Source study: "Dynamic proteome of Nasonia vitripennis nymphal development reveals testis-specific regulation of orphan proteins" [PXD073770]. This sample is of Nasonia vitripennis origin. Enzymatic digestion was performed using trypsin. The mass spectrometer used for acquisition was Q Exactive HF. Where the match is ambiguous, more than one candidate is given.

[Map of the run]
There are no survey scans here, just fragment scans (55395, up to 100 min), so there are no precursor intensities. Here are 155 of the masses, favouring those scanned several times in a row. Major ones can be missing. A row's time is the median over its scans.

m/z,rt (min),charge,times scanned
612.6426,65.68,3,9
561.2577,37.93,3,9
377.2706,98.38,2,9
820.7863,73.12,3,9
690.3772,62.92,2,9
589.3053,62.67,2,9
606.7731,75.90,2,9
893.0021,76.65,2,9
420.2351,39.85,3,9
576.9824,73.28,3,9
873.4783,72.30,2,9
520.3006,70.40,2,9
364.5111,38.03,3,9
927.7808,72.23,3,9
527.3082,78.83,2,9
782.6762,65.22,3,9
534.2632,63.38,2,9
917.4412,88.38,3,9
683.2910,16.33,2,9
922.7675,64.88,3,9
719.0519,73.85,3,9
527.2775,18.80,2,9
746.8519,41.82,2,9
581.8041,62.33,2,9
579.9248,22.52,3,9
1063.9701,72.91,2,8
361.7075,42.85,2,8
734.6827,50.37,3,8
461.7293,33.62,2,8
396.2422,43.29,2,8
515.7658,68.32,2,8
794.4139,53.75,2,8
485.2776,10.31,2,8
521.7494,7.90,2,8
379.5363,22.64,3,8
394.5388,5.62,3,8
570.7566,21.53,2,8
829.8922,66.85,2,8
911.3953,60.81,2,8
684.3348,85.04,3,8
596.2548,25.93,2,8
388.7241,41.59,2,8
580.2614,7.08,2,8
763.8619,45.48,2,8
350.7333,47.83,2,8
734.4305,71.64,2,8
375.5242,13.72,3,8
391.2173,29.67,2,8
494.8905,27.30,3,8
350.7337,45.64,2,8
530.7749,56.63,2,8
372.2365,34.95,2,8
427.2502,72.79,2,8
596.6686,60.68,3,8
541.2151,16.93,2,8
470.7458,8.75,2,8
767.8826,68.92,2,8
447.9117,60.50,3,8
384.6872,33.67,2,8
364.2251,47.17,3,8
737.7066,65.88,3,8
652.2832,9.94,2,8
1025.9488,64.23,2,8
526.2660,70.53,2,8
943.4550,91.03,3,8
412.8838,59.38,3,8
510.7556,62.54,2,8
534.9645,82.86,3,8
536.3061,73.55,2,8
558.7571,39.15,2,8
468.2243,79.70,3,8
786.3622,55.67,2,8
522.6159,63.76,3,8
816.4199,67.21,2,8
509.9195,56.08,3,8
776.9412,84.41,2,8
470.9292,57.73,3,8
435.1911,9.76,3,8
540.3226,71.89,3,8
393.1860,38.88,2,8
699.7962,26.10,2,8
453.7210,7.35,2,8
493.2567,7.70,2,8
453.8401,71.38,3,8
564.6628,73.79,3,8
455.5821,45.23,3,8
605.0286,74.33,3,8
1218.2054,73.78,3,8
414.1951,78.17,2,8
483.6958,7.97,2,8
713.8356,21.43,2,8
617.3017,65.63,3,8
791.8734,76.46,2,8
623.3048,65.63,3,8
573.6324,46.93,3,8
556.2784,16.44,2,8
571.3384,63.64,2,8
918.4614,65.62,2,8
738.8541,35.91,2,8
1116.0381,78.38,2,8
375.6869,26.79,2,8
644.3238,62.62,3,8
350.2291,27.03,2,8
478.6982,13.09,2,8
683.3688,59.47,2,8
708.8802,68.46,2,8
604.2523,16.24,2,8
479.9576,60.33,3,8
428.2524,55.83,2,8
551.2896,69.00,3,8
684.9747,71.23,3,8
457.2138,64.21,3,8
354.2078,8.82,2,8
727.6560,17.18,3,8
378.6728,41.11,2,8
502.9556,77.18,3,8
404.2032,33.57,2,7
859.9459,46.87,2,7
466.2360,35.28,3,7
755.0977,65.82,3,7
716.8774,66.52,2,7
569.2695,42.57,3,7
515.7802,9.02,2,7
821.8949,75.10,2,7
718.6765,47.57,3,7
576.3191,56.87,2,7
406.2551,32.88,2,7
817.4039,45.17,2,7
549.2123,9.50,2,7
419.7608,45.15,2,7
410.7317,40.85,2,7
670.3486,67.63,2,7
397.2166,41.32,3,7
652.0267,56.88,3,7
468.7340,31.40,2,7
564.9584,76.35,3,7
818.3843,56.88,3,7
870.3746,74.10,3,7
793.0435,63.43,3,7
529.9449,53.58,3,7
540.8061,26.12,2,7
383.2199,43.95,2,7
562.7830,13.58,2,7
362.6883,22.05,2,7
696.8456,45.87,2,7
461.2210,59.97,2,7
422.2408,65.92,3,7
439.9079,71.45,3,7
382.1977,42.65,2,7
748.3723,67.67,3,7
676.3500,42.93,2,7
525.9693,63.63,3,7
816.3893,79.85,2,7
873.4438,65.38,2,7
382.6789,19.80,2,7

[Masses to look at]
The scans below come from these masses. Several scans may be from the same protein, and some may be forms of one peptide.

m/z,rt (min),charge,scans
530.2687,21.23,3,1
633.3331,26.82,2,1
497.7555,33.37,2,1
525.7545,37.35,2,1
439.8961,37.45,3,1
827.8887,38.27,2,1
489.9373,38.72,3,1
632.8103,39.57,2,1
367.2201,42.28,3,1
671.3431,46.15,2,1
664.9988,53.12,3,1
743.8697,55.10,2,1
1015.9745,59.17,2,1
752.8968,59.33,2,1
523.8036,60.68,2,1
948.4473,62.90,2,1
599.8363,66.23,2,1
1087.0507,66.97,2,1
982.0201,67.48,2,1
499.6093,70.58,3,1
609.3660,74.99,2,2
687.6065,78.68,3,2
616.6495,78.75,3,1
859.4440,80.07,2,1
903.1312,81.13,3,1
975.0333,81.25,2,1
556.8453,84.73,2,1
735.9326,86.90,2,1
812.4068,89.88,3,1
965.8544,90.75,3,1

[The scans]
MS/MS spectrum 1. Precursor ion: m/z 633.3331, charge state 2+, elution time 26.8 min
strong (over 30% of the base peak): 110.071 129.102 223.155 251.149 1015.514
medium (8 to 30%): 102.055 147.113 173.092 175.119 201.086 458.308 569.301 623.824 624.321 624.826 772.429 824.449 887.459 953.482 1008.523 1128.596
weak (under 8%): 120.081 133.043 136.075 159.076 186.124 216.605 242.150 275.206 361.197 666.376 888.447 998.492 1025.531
Fragment annotation:
* 175.119 = y1 +R
* 458.308 = y4 +LAV
* 772.429 = y7 +NAE
* 887.459 = y8 +D
* 1015.514 = y9 +Q
* 1128.596 = y10 +I
* 251.149 = b2 +HI
* 998.492 = y9-NH3
* 361.197 = b3-H2O
* 223.155 = a2
* 624.321 = precursor-H2O++
* 173.092 = internal AE-CO
* 201.086 = internal AE
* 242.150 = internal IQ
* 102.055 = Imm-E
* 110.071 = Imm-H
* 624.826 = precursor-H2O++ isotope
Possible sequences:
1. HIQDNAELAVR: 99%

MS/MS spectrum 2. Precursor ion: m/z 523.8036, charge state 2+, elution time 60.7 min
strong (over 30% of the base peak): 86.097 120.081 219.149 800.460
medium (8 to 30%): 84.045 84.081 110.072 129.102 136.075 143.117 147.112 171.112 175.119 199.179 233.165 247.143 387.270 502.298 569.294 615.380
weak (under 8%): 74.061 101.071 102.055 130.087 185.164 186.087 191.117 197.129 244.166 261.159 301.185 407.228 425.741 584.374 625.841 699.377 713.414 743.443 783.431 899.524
Fragment annotation:
* 175.119 = y1 +R
* 387.270 = y3 +VL
* 502.298 = y4 +D
* 615.380 = y5 +I
* 743.443 = y6 +Q
* 800.460 = y7 +G
* 899.524 = y8 +V
* 247.143 = b2 +FV
* 783.431 = y7-NH3
* 219.149 = a2
* 186.087 = internal GQ
* 84.045 = Imm-Q-NH3
* 86.097 = Imm-L/I
* 101.071 = Imm-Q
* 120.081 = Imm-F
Possible sequences:
1. FVGQIDVLR: 99%

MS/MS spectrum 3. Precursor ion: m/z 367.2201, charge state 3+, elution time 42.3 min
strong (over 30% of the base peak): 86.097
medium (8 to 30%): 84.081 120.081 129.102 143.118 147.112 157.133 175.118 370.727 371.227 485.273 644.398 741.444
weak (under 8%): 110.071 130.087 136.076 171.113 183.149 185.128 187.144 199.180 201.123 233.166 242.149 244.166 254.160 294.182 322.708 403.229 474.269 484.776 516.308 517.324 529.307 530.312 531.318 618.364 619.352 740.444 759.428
Fragment annotation:
* 175.118 = y1 +R
* 403.229 = y3 +ID
* 516.308 = y4 +L
* 644.398 = y5 +K
* 322.708 = y5++
* 759.428 = y6 +D
* 242.149 = b2 +IQ
* 484.776 = y8-H2O++
* 485.273 = y8-NH3++
* 84.081 = Imm-K-NH3
* 86.097 = Imm-L/I
Possible sequences:
1. IQVDKLIDR: 99%

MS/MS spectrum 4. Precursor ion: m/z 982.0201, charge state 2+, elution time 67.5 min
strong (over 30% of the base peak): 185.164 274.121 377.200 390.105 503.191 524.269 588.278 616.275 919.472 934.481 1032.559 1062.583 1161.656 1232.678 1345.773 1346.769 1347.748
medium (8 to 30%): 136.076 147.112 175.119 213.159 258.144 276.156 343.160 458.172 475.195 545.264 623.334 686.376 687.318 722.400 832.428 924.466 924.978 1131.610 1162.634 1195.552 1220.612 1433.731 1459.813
Fragment annotation:
* 147.112 = y1 +K
* 276.156 = y2 +E
* 832.428 = y8
* 919.472 = y9 +S
* 1032.559 = y10 +I
* 1232.678 = y12 +TV
* 1433.731 = y14 +SN
* 213.159 = b2 +LV
* 1131.610 = b11
* 258.144 = y2-H2O
* 588.278 = y5-NH3
* 185.164 = a2
* 343.160 = internal GGLD
Possible sequences:
1. LVESTSNTVISGGLDTLEK: 90%
Apparently also in the isolation window: IC[Carbamidomethyl]NDIIAVKPDVVFTEK (2+, m/z 981.03): b2 274.121, y3 377.200, b4 503.191, y4 524.269, b5 616.275, y8 934.481, y9 1062.583, y10 1161.656, y12 1345.773

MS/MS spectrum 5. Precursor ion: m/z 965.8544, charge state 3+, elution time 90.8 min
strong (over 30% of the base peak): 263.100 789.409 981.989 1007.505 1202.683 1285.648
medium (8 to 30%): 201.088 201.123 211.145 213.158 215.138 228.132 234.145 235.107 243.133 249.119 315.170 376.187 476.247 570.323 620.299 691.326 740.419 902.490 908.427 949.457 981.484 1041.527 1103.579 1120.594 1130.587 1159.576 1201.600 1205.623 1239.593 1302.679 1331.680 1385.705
Fragment annotation:
* 234.145 = y2 +SK
* 476.247 = y5 +GNA
* 789.409 = y8 +ELA
* 902.490 = y9 +L
* 1130.587 = y11 +EV
* 1302.679 = y13 +TA
* 228.132 = b3 +VGA
* 570.323 = b7
* 1285.648 = y13-NH3
Possible sequences:
1. VGATAAVYSAAILEYLTAEVLELAGNASK: 90%

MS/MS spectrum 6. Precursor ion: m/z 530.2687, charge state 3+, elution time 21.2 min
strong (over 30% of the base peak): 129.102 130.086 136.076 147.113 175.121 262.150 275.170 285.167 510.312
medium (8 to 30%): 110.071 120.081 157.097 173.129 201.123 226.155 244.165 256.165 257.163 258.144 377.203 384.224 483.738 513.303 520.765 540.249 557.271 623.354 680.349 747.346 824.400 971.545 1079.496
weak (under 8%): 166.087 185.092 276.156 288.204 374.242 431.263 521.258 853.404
Fragment annotation:
* 147.113 = y1 +K
* 276.156 = y2 +E
* 377.203 = y3 +T
* 853.404 = y7
* 1079.496 = y9 +PE
* 540.249 = y9++
* 285.167 = b2 +RQ
* 510.312 = b4 +PK
* 483.738 = b8++
* 557.271 = b9++ +F
* 129.102 = y1-H2O
* 130.086 = y1-NH3
* 258.144 = y2-H2O
* 120.081 = Imm-F
Possible sequences:
1. RQPKPEDDFVTEK: 99%

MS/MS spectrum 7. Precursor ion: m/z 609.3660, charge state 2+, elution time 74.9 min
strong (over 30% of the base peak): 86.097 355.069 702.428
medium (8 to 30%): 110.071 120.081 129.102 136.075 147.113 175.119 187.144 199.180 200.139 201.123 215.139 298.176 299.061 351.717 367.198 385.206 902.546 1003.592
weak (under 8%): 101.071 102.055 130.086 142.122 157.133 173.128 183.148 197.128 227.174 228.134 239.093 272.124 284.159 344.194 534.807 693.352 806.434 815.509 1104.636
Fragment annotation:
* 175.119 = y1 +R
* 702.428 = y6
* 351.717 = y6++
* 815.509 = y7 +I
* 902.546 = y8 +S
* 1003.592 = y9 +T
* 1104.636 = y10 +T
* 215.139 = b2 +IT
* 197.128 = b2-H2O
* 298.176 = b3-H2O
* 385.206 = b4-H2O
* 187.144 = a2
* 173.128 = internal SI-CO
* 201.123 = internal SI
* 344.194 = internal PFV
* 86.097 = Imm-L/I
* 120.081 = Imm-F
Possible sequences:
1. ITTSIPFVIAR: 99%

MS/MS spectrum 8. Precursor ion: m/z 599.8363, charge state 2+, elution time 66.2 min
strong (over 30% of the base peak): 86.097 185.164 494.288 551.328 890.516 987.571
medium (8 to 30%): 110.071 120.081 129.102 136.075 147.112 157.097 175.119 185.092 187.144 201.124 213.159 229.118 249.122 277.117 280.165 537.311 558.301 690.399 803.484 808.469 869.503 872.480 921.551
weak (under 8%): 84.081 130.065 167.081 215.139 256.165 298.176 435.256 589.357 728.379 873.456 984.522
Fragment annotation:
* 175.119 = y1 +R
* 869.503 = y7
* 435.256 = y7++
* 984.522 = y8 +D
* 215.139 = b2 +IT
* 187.144 = a2
* 86.097 = Imm-L/I
Possible sequences:
1. ITDPEILELR: 65%
2. something else: 35%
Apparently also in the isolation window: VLPSITTEVLK (2+, m/z 600.37): y1 147.112, b2 213.159, y5 589.357, y6 690.399, y7 803.484, y8 890.516, y9 987.571

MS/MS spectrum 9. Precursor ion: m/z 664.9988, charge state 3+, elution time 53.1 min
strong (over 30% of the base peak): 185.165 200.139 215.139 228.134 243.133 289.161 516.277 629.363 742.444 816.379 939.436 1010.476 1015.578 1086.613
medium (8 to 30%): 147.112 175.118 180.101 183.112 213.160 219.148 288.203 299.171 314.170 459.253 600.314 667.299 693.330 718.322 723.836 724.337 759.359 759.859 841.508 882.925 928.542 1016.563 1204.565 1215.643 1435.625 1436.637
Fragment annotation: none made
Possible sequences: not identified
Some peaks fit a peptide that may have been co-isolated: IEASSVLLGPNTK (2+, m/z 664.87): y1 147.112, b2 243.133, b3 314.170, y4 459.253, y5 516.277, y6 629.363, y7 742.444, y9 928.542, y10 1015.578, y11 1086.613

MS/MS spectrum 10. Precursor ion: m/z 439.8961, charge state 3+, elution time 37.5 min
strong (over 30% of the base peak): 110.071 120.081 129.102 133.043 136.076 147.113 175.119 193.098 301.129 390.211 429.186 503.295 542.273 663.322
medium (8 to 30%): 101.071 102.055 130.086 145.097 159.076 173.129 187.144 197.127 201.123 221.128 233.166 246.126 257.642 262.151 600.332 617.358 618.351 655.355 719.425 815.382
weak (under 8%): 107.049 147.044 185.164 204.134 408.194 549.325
Fragment annotation:
* 175.119 = y1 +R
* 262.151 = y2 +S
* 390.211 = y3 +Q
* 503.295 = y4 +L
* 663.322 = y5 +C[Carbamidomethyl]
* 301.129 = b2 +YH
* 429.186 = b3 +Q
* 542.273 = b4 +I
* 655.355 = b5 +L
* 815.382 = b6 +C[Carbamidomethyl]
* 408.194 = b6++
* 101.071 = Imm-Q
* 110.071 = Imm-H
* 133.043 = Imm-C(cam)
* 136.076 = Imm-Y
Possible sequences:
1. YHQILC[Carbamidomethyl]LQSR: 99%

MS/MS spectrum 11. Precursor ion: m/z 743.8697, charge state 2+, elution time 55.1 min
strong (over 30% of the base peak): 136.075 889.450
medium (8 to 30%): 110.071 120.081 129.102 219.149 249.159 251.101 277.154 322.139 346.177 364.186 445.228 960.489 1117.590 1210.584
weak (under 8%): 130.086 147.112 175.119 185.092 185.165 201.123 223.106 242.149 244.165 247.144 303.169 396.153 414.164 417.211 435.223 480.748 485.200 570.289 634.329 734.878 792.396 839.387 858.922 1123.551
Fragment annotation:
* 175.119 = y1 +R
* 634.329 = y6
* 792.396 = y8 +GT
* 889.450 = y9 +P
* 445.228 = y9++
* 960.489 = y10 +A
* 480.748 = y10++
* 1123.551 = y11 +Y
* 1210.584 = y12 +S
* 277.154 = b2 +LY
* 364.186 = b3 +S
* 346.177 = b3-H2O
* 249.159 = a2
* 223.106 = internal YS-CO
* 251.101 = internal YS
* 322.139 = internal SYA
* 396.153 = internal YSY-H2O
* 414.164 = internal YSY
* 485.200 = internal YSYA
* 120.081 = Imm-F
* 136.075 = Imm-Y
Possible sequences:
1. LYSYAPGTGSFAPR: 99%

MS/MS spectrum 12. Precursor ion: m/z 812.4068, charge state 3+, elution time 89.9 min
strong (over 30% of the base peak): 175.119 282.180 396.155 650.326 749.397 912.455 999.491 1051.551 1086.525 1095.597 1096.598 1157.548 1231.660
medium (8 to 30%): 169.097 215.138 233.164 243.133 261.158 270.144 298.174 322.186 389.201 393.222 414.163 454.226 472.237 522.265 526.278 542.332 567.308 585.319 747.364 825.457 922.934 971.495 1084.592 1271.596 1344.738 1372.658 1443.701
Fragment annotation:
* 175.119 = y1 +R
* 322.186 = y2 +F
* 393.222 = y3 +A
* 522.265 = y4 +E
* 650.326 = y5 +Q
* 749.397 = y6 +V
* 912.455 = y7 +Y
* 999.491 = y8 +S
* 1086.525 = y9 +S
* 1157.548 = y10 +A
* 1271.596 = y11 +N
* 1372.658 = y12 +T
* 1443.701 = y13 +A
* 389.201 = b4
* 270.144 = b3-H2O
* 472.237 = b5-H2O
* 585.319 = b6-H2O
* 215.138 = internal IT
* 233.164 = internal IF-CO
* 243.133 = internal LE
* 261.158 = internal IF
Possible sequences:
1. SSITTIFLEATNASSYVQEAFR: 99%

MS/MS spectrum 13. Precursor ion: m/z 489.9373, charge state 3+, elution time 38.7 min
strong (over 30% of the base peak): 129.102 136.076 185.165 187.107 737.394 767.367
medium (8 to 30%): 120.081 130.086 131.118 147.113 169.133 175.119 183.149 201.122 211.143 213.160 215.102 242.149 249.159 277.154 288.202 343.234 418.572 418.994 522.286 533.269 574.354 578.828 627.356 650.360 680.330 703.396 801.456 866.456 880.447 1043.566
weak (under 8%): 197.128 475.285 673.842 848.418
Fragment annotation:
* 147.113 = y1 +K
* 343.234 = y3 +PV
* 1043.566 = y9
* 522.286 = y9++
* 578.828 = y10++ +L
* 627.356 = y11++ +P
* 418.572 = y11+++
* 215.102 = b2 +DV
* 129.102 = y1-H2O
* 130.086 = y1-NH3
* 187.107 = a2
Possible sequences:
1. DVPLNQGC[Carbamidomethyl]LKPVK: 99%
Apparently also in the isolation window: VLSFTQER (2+, m/z 490.26): y1 175.119, b2 213.160, y4 533.269, y5 680.330, y6 767.367, y7 880.447

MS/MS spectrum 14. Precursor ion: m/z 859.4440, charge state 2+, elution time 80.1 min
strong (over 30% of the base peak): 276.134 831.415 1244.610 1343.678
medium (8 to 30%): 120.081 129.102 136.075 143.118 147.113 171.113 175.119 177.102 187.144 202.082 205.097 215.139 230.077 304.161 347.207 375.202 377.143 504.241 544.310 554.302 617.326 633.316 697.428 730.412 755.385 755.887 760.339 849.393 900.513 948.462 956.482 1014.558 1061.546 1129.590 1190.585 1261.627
Fragment annotation:
* 175.119 = y1 +R
* 304.161 = y2 +E
* 504.241 = y4 +AE
* 617.326 = y5 +L
* 730.412 = y6 +L
* 900.513 = y8 +GI
* 1014.558 = y9 +N
* 1129.590 = y10 +D
* 1244.610 = y11 +D
* 1343.678 = y12 +V
* 205.097 = b2 +GF
* 276.134 = b3 +A
* 375.202 = b4 +V
* 177.102 = a2
* 347.207 = a4
* 120.081 = Imm-F
Possible sequences:
1. GFAVVDDNGILLAEER: 99%
Apparently also in the isolation window: AATTLAEIVTDTDLER (2+, m/z 859.94): y5 633.316, y7 849.393, y8 948.462, y9 1061.546, y10 1190.585, y11 1261.627

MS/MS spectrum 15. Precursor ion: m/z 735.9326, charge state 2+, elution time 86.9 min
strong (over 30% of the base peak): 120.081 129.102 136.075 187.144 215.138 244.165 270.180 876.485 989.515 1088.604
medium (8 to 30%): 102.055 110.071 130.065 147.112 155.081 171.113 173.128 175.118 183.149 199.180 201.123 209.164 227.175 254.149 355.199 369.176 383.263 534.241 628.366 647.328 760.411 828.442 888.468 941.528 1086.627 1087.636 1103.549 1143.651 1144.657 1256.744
Fragment annotation:
* 147.112 = y1 +K
* 244.165 = y2 +P
* 628.366 = y6
* 828.442 = y8 +EA
* 941.528 = y9 +L
* 1088.604 = y10 +F
* 270.180 = b3 +GVI
* 383.263 = b4 +L
* 355.199 = y3-H2O
* 129.102 = a2
* 102.055 = Imm-E
* 120.081 = Imm-F
Possible sequences:
1. GVILFLEAAIAEPK: 99%

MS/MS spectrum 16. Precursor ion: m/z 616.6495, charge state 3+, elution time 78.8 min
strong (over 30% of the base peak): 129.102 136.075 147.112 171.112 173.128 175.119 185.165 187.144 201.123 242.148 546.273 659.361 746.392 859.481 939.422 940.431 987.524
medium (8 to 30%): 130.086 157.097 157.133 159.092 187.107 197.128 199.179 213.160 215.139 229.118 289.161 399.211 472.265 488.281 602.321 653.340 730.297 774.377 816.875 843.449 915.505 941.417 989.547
Fragment annotation:
* 175.119 = y1 +R
* 399.211 = y3 +SH
* 546.273 = y4 +F
* 659.361 = y5 +I
* 746.392 = y6 +S
* 859.481 = y7 +L
* 987.524 = y8 +Q
* 157.097 = b2 +VG
* 730.297 = b7-H2O
* 129.102 = a2
Possible sequences:
1. VGTDLDM[Oxidation]IQLSIFSHR: 99%

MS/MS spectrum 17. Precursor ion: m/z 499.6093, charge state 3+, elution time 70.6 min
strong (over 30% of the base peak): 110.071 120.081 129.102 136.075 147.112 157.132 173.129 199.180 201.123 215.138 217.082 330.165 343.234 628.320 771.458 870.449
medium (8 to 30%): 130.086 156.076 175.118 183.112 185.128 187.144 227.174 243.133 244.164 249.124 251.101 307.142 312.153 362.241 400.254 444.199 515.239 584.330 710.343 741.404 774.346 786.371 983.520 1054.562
Fragment annotation:
* 147.112 = y1 +K
* 307.142 = y2 +C[Carbamidomethyl]
* 444.199 = y3 +H
* 515.239 = y4 +A
* 628.320 = y5 +L
* 741.404 = y6 +L
* 870.449 = y7 +E
* 983.520 = y8 +L
* 1054.562 = y9 +A
* 584.330 = y10++ +L
* 201.123 = b2 +LS
* 330.165 = b3 +E
* 129.102 = y1-H2O
* 130.086 = y1-NH3
* 183.112 = b2-H2O
* 312.153 = b3-H2O
* 173.129 = a2
* 110.071 = Imm-H
Possible sequences:
1. LSELALELLAHC[Carbamidomethyl]K: 99%

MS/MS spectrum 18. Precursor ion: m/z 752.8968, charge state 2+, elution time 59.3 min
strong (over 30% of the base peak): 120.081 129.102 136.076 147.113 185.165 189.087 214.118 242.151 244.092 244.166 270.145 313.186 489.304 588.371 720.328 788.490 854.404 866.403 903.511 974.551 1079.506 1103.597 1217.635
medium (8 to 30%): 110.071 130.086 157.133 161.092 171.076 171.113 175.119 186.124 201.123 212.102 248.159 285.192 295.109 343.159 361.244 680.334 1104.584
Fragment annotation:
* 147.113 = y1 +K
* 248.159 = y2 +T
* 361.244 = y3 +L
* 489.304 = y4 +Q
* 588.371 = y5 +V
* 788.490 = y7 +SL
* 903.511 = y8 +D
* 974.551 = y9 +A
* 1103.597 = y10 +E
* 1217.635 = y11 +N
* 189.087 = b2 +ST
* 129.102 = y1-H2O
* 130.086 = y1-NH3
* 171.076 = b2-H2O
* 270.145 = b3-H2O
* 161.092 = a2
* 186.124 = internal VN-CO
* 201.123 = internal TV
* 214.118 = internal VN
* 242.151 = internal QL
* 244.092 = internal NE
* 343.159 = internal VNE
Possible sequences:
1. STVNEADSLVQLTK: 99%

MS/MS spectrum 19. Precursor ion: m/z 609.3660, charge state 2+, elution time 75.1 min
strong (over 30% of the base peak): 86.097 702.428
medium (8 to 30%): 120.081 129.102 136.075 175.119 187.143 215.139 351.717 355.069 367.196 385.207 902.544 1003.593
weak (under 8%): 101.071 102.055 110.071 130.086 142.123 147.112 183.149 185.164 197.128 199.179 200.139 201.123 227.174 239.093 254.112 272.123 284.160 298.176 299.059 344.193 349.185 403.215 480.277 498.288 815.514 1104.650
The same precursor as scan 7 and at about the same time. The peaks in common include scan 7's b2, y1, y6, y6++, y7, y8, y9 and y10.
Fragment annotation:
* 175.119 = y1 +R
* 702.428 = y6
* 351.717 = y6++
* 815.514 = y7 +I
* 902.544 = y8 +S
* 1003.593 = y9 +T
* 1104.650 = y10 +T
* 215.139 = b2 +IT
* 403.215 = b4 +TS
* 197.128 = b2-H2O
* 298.176 = b3-H2O
* 385.207 = b4-H2O
* 498.288 = b5-H2O
* 187.143 = a2
* 201.123 = internal SI
* 344.193 = internal PFV
* 86.097 = Imm-L/I
* 120.081 = Imm-F
Possible sequences:
1. ITTSIPFVIAR: 99%

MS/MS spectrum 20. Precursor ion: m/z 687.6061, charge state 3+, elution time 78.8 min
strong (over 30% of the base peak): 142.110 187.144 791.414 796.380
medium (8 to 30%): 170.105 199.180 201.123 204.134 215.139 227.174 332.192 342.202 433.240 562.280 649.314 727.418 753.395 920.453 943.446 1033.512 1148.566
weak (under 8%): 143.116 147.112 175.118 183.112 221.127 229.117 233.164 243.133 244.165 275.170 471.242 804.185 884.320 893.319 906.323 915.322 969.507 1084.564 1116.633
Fragment annotation: none made
Possible sequences: no peptide assigned

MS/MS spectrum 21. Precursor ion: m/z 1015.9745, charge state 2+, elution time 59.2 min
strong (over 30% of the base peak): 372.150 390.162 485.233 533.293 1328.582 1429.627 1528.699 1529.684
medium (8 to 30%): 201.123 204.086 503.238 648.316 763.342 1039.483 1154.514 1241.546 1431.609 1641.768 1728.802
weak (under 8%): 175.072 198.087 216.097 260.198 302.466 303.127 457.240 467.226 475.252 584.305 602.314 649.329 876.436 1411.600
Fragment annotation:
* 260.198 = y2 +IK
* 533.293 = y5 +GSE
* 648.316 = y6 +D
* 763.342 = y7 +D
* 876.436 = y8 +L
* 1039.483 = y9 +Y
* 1154.514 = y10 +D
* 1241.546 = y11 +S
* 1328.582 = y12 +S
* 1429.627 = y13 +T
* 1528.699 = y14 +V
* 1641.768 = y15 +I
* 1728.802 = y16 +S
* 175.072 = b2 +SS
* 303.127 = b3 +Q
* 390.162 = b4 +S
* 503.238 = b5 +I
* 602.314 = b6 +V
* 1411.600 = y13-H2O
* 372.150 = b4-H2O
* 485.233 = b5-H2O
* 584.305 = b6-H2O
* 475.252 = a5
* 198.087 = internal SQ-H2O
* 201.123 = internal SI
* 216.097 = internal SQ
Possible sequences:
1. SSQSIVTSSDYLDDGSEIK: 99%

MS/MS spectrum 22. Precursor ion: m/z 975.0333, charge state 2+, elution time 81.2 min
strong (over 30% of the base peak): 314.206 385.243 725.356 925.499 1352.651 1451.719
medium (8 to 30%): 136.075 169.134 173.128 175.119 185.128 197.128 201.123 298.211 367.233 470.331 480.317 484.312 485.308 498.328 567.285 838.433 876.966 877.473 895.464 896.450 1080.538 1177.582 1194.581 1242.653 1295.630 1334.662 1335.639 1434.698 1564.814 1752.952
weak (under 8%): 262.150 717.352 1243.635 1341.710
Fragment annotation:
* 175.119 = y1 +R
* 262.150 = y2 +S
* 567.285 = y5 +SAF
* 725.356 = y7 +GT
* 838.433 = y8 +I
* 895.464 = y9 +G
* 1080.538 = y11 +GQ
* 1194.581 = y12 +N
* 1295.630 = y13 +T
* 1352.651 = y14 +G
* 1451.719 = y15 +V
* 1564.814 = y16 +L
* 201.123 = b2 +SL
* 314.206 = b3 +L
* 385.243 = b4 +A
* 498.328 = b5 +L
* 1434.698 = y15-NH3
* 717.352 = y15-H2O++
* 367.233 = b4-H2O
* 480.317 = b5-H2O
* 173.128 = a2
* 470.331 = a5
* 185.128 = internal LA
* 298.211 = internal LLA
Possible sequences:
1. SLLALVGTNGQGIGTSAFSR: 90%

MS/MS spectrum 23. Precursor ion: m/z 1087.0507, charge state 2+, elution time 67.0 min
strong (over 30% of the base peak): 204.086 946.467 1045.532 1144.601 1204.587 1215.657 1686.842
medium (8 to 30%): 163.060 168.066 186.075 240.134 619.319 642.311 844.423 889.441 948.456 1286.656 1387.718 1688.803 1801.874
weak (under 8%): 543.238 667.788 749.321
Fragment annotation:
* 619.319 = y5
* 889.441 = y8 +GNV
* 946.467 = y9 +G
* 1045.532 = y10 +V
* 1144.601 = y11 +V
* 1215.657 = y12 +A
* 1286.656 = y13 +A
* 1387.718 = y14 +T
* 1686.842 = y17 +PSD
* 1801.874 = y18 +D
* 240.134 = b3-H2O
* 543.238 = internal PSDTAA
Possible sequences:
1. GSLLDPSDTAAVVGGNVQTSQR picked at isotope +1: 90%

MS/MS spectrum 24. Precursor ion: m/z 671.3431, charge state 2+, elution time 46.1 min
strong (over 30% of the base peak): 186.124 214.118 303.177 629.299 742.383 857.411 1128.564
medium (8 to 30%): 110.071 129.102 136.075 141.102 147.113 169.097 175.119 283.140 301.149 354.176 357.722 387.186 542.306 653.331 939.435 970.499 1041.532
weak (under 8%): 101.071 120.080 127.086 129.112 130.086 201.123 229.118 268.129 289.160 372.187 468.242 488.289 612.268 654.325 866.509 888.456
Fragment annotation:
* 175.119 = y1 +R
* 303.177 = y2 +Q
* 629.299 = y5 +PND
* 742.383 = y6 +L
* 857.411 = y7 +D
* 970.499 = y8 +L
* 1041.532 = y9 +A
* 1128.564 = y10 +S
* 214.118 = b2 +NV
* 301.149 = b3 +S
* 372.187 = b4 +A
* 612.268 = y5-NH3
* 283.140 = b3-H2O
* 354.176 = b4-H2O
* 468.242 = b5-NH3
* 186.124 = a2
* 201.123 = internal LD-CO
* 229.118 = internal LD
* 387.186 = internal SALD
* 101.071 = Imm-Q
* 129.112 = Imm-R
Possible sequences:
1. NVSALDLPNDQR: 99%

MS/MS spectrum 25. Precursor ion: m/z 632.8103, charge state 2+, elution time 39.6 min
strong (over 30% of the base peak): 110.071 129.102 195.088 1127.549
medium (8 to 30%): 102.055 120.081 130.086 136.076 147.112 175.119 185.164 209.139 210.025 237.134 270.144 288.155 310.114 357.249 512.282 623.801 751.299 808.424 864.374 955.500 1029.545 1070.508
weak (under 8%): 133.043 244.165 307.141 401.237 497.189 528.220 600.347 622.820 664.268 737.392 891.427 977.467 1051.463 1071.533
Fragment annotation:
* 175.119 = y1 +R
* 737.392 = y6
* 808.424 = y7 +A
* 955.500 = y8 +F
* 1127.549 = y10 +GD
* 195.088 = b2 +HG
* 310.114 = b3 +D
* 528.220 = b5 +FA
* 623.801 = precursor-H2O++
* 110.071 = Imm-H
* 120.081 = Imm-F
Possible sequences:
1. HGDFATSFVQR: 90%
2. SSLLISGGAGDC[Carbamidomethyl]K: 5%
The evidence is split between these peptides.

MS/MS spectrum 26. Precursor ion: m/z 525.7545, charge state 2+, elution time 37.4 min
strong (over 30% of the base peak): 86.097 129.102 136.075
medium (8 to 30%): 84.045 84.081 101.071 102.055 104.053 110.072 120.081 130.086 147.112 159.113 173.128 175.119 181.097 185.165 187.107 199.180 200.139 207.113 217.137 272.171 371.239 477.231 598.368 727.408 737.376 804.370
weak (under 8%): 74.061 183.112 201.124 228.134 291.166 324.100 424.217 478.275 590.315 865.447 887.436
Fragment annotation:
* 175.119 = y1 +R
* 272.171 = y2 +P
* 371.239 = y3 +V
* 598.368 = y5 +NL
* 727.408 = y6 +E
* 887.436 = y7 +C[Carbamidomethyl]
* 324.100 = b2 +YC[Carbamidomethyl]
* 200.139 = internal NL-CO
* 228.134 = internal NL
* 84.045 = Imm-E-H2O
* 86.097 = Imm-L/I
* 102.055 = Imm-E
* 136.075 = Imm-Y
Possible sequences:
1. YC[Carbamidomethyl]ENLVPR: 99%

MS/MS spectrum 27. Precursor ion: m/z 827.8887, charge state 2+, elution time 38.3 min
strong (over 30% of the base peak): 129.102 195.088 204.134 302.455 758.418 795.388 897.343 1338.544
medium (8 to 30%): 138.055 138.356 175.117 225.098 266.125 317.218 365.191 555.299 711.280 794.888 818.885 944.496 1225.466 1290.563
Fragment annotation:
* 204.134 = y2 +GK
* 317.218 = y3 +I
* 758.418 = y7
* 944.496 = y9 +GE
* 1290.563 = y12 +C[Carbamidomethyl]AD
* 195.088 = b2 +HG
* 266.125 = b3 +A
* 365.191 = b4 +V
* 711.280 = b7 +C[Carbamidomethyl]AD
* 897.343 = b9 +GE
* 1225.466 = b12 +PC[Carbamidomethyl]A
* 1338.544 = b13 +L
* 129.102 = y1-H2O
* 818.885 = precursor-H2O++
Possible sequences:
1. HGAVC[Carbamidomethyl]ADGEPC[Carbamidomethyl]ALIGK: 99%

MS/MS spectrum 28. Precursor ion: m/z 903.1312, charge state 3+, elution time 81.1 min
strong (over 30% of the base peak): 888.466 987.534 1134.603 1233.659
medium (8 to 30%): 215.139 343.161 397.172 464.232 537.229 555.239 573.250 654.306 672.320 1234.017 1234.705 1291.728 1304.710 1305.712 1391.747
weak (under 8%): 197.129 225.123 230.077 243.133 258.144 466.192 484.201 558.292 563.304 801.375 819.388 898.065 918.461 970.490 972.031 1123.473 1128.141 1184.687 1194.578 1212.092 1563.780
Fragment annotation:
* 1305.712 = y11
* 1212.092 = y21++
Possible sequences:
1. ALVSETTENVEDLPEELKSNLTFK picked at isotope +1: 60%
2. something else: 40%

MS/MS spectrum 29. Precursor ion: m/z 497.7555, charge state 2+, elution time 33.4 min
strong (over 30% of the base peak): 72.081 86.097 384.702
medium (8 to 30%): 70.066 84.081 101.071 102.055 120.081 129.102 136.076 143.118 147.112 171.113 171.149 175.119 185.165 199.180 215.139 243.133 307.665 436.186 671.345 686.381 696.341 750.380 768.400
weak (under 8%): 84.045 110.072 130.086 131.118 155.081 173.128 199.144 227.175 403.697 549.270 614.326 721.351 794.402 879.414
Fragment annotation:
* 147.112 = y1 +K
* 436.186 = y3 +C[Carbamidomethyl]E
* 549.270 = y4 +I
* 696.341 = y5 +F
* 171.113 = b2 +VA
* 129.102 = y1-H2O
* 130.086 = y1-NH3
* 403.697 = y6-H2O++
* 143.118 = a2
* 72.081 = Imm-V
* 84.045 = Imm-E-H2O
* 84.081 = Imm-K-NH3
* 86.097 = Imm-L/I
* 101.071 = Imm-Q
* 102.055 = Imm-E
* 120.081 = Imm-F
Possible sequences:
1. VAQFIC[Carbamidomethyl]EK: 99%

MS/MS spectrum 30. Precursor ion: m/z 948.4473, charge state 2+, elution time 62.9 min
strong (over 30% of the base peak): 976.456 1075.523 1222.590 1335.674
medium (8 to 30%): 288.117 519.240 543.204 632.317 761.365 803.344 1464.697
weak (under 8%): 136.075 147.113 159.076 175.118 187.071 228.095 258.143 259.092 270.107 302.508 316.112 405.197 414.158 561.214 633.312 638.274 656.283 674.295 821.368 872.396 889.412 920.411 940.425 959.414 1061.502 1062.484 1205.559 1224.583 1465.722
Fragment annotation:
* 147.113 = y1 +K
* 405.197 = y3 +EE
* 519.240 = y4 +N
* 632.317 = y5 +L
* 761.365 = y6 +E
* 976.456 = y8 +SQ
* 1075.523 = y9 +V
* 1222.590 = y10 +F
* 1335.674 = y11 +L
* 561.214 = b6
* 674.295 = b7 +L
* 821.368 = b8 +F
* 258.143 = y2-H2O
* 872.396 = y7-NH3
* 1205.559 = y10-NH3
* 228.095 = b3-H2O
* 414.158 = b5-H2O
* 543.204 = b6-H2O
* 656.283 = b7-H2O
* 159.076 = internal TG
* 187.071 = internal GE
* 259.092 = internal EE
* 270.107 = internal TGE-H2O
* 288.117 = internal TGE
* 316.112 = internal GEE
Possible sequences:
1. GSTGEELFVSQELNEEK: 99%

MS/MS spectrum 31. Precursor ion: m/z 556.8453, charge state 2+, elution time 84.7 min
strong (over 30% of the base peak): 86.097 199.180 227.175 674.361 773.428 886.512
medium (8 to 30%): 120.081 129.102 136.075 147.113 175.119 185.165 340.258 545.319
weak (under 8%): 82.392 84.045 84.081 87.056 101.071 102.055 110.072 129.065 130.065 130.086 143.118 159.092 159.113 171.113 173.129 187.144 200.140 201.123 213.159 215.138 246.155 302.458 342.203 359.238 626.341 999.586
Fragment annotation:
* 175.119 = y1 +R
* 246.155 = y2 +A
* 359.238 = y3 +L
* 545.319 = y4 +W
* 674.361 = y5 +E
* 773.428 = y6 +V
* 886.512 = y7 +I
* 227.175 = b2 +LL
* 340.258 = b3 +I
* 199.180 = a2
* 185.165 = internal IV-CO
* 213.159 = internal IV
* 342.203 = internal IVE
* 84.045 = Imm-E-H2O
* 86.097 = Imm-L/I
* 102.055 = Imm-E
* 159.092 = Imm-W
Possible sequences:
1. LLIVEWLAR: 99%

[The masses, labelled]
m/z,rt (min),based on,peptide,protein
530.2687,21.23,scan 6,RQPKPEDDFVTEK,CHK kinase-like domain-containing protein (A0A7M7ITC5)
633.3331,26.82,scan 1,HIQDNAELAVR,5-oxoprolinase (A0A7M7Q4H5)
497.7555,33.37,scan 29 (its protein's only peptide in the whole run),VAQFIC[Carbamidomethyl]EK,Deoxyuridine 5'-triphosphate nucleotidohydrolase (A0A7M7G8X5) (rests on one peptide)
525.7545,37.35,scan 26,YC[Carbamidomethyl]ENLVPR,CRAL-TRIO domain-containing protein (A0A7M7QIU5)
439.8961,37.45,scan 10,YHQILC[Carbamidomethyl]LQSR,Protein-lysine N-trimethyltransferase SMYD5 (A0A7M7H9X8)
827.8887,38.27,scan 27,HGAVC[Carbamidomethyl]ADGEPC[Carbamidomethyl]ALIGK,Uncharacterized protein (A0A7M7LNG6)
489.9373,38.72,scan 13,DVPLNQGC[Carbamidomethyl]LKPVK,5-oxoprolinase (A0A7M7Q4H5)
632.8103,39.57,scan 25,HGDFATSFVQR,5-oxoprolinase (A0A7M7Q4H5)
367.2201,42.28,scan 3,IQVDKLIDR,Protein-lysine N-trimethyltransferase SMYD5 (A0A7M7H9X8)
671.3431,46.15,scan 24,NVSALDLPNDQR,Protein-lysine N-trimethyltransferase SMYD5 (A0A7M7H9X8)
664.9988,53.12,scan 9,unassigned,-
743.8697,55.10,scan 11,LYSYAPGTGSFAPR,CHK kinase-like domain-containing protein (A0A7M7ITC5)
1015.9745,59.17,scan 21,SSQSIVTSSDYLDDGSEIK,5-oxoprolinase (A0A7M7Q4H5)
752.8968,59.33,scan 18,STVNEADSLVQLTK,Protein FAM114A2 (A0A7M7H9D8)
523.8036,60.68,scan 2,FVGQIDVLR,Protein-lysine N-trimethyltransferase SMYD5 (A0A7M7H9X8)
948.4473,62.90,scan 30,GSTGEELFVSQELNEEK,5-oxoprolinase (A0A7M7Q4H5)
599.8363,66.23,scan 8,ITDPEILELR (uncertain),"5-oxoprolinase (A0A7M7Q4H5), if the peptide is right"
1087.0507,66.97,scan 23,GSLLDPSDTAAVVGGNVQTSQR picked at isotope +1,5-oxoprolinase (A0A7M7Q4H5)
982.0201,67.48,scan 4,LVESTSNTVISGGLDTLEK,Protein FAM114A2 (A0A7M7H9D8)
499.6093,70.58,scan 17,LSELALELLAHC[Carbamidomethyl]K,CHK kinase-like domain-containing protein (A0A7M7ITC5)
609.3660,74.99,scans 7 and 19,ITTSIPFVIAR,Uncharacterized protein (A0A7M7LNG6)
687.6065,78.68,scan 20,unassigned,-
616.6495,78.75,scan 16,VGTDLDM[Oxidation]IQLSIFSHR,5-oxoprolinase (A0A7M7Q4H5)
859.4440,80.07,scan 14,GFAVVDDNGILLAEER,CHK kinase-like domain-containing protein (A0A7M7ITC5)
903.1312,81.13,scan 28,ALVSETTENVEDLPEELKSNLTFK picked at isotope +1 (uncertain),"Protein FAM114A2 (A0A7M7H9D8), if the peptide is right"
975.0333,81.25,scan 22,SLLALVGTNGQGIGTSAFSR,Protein-lysine N-trimethyltransferase SMYD5 (A0A7M7H9X8)
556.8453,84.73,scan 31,LLIVEWLAR,CHK kinase-like domain-containing protein (A0A7M7ITC5)
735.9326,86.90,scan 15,GVILFLEAAIAEPK,CRAL-TRIO domain-containing protein (A0A7M7QIU5)
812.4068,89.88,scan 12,SSITTIFLEATNASSYVQEAFR,Protein FAM114A2 (A0A7M7H9D8)
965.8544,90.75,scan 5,VGATAAVYSAAILEYLTAEVLELAGNASK,a variant or close relative of Histone H2A (A0A7M7LIU8)

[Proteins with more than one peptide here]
- Scans 1, 13, 16, 21, 23, 25 and 30: 7 peptides of 5-oxoprolinase (A0A7M7Q4H5). These scans cover residues 156-172, 606-616, 730-745, 956-966, 980-998, 1047-1059 and 1065-1086 of its 1287 residues. Scan 8 may belong here too.
- Scans 2, 3, 10, 22 and 24: 5 peptides of Protein-lysine N-trimethyltransferase SMYD5 (A0A7M7H9X8). These scans cover residues 115-124, 197-205, 228-247 and 251-271 of its 386 residues.
- Scans 4, 12 and 18: 3 peptides of Protein FAM114A2 (100119337, A0A7M7H9D8). These scans cover residues 408-426, 634-647 and 678-699 of its 710 residues. Scan 28 may belong here too.
- Scans 6, 11, 14, 17 and 31: 5 peptides of CHK kinase-like domain-containing protein (100123381, A0A7M7ITC5). These scans cover residues 85-97, 136-149, 167-182, 237-245 and 430-442 of its 459 residues.
- Scans 7, 19 and 27: 2 peptides of Uncharacterized protein (A0A7M7LNG6). These scans cover residues 129-144 and 569-579 of its 662 residues.
- Scans 15 and 26: 2 peptides of CRAL-TRIO domain-containing protein (100122597, A0A7M7QIU5). These scans cover residues 145-152 and 198-211 of its 348 residues.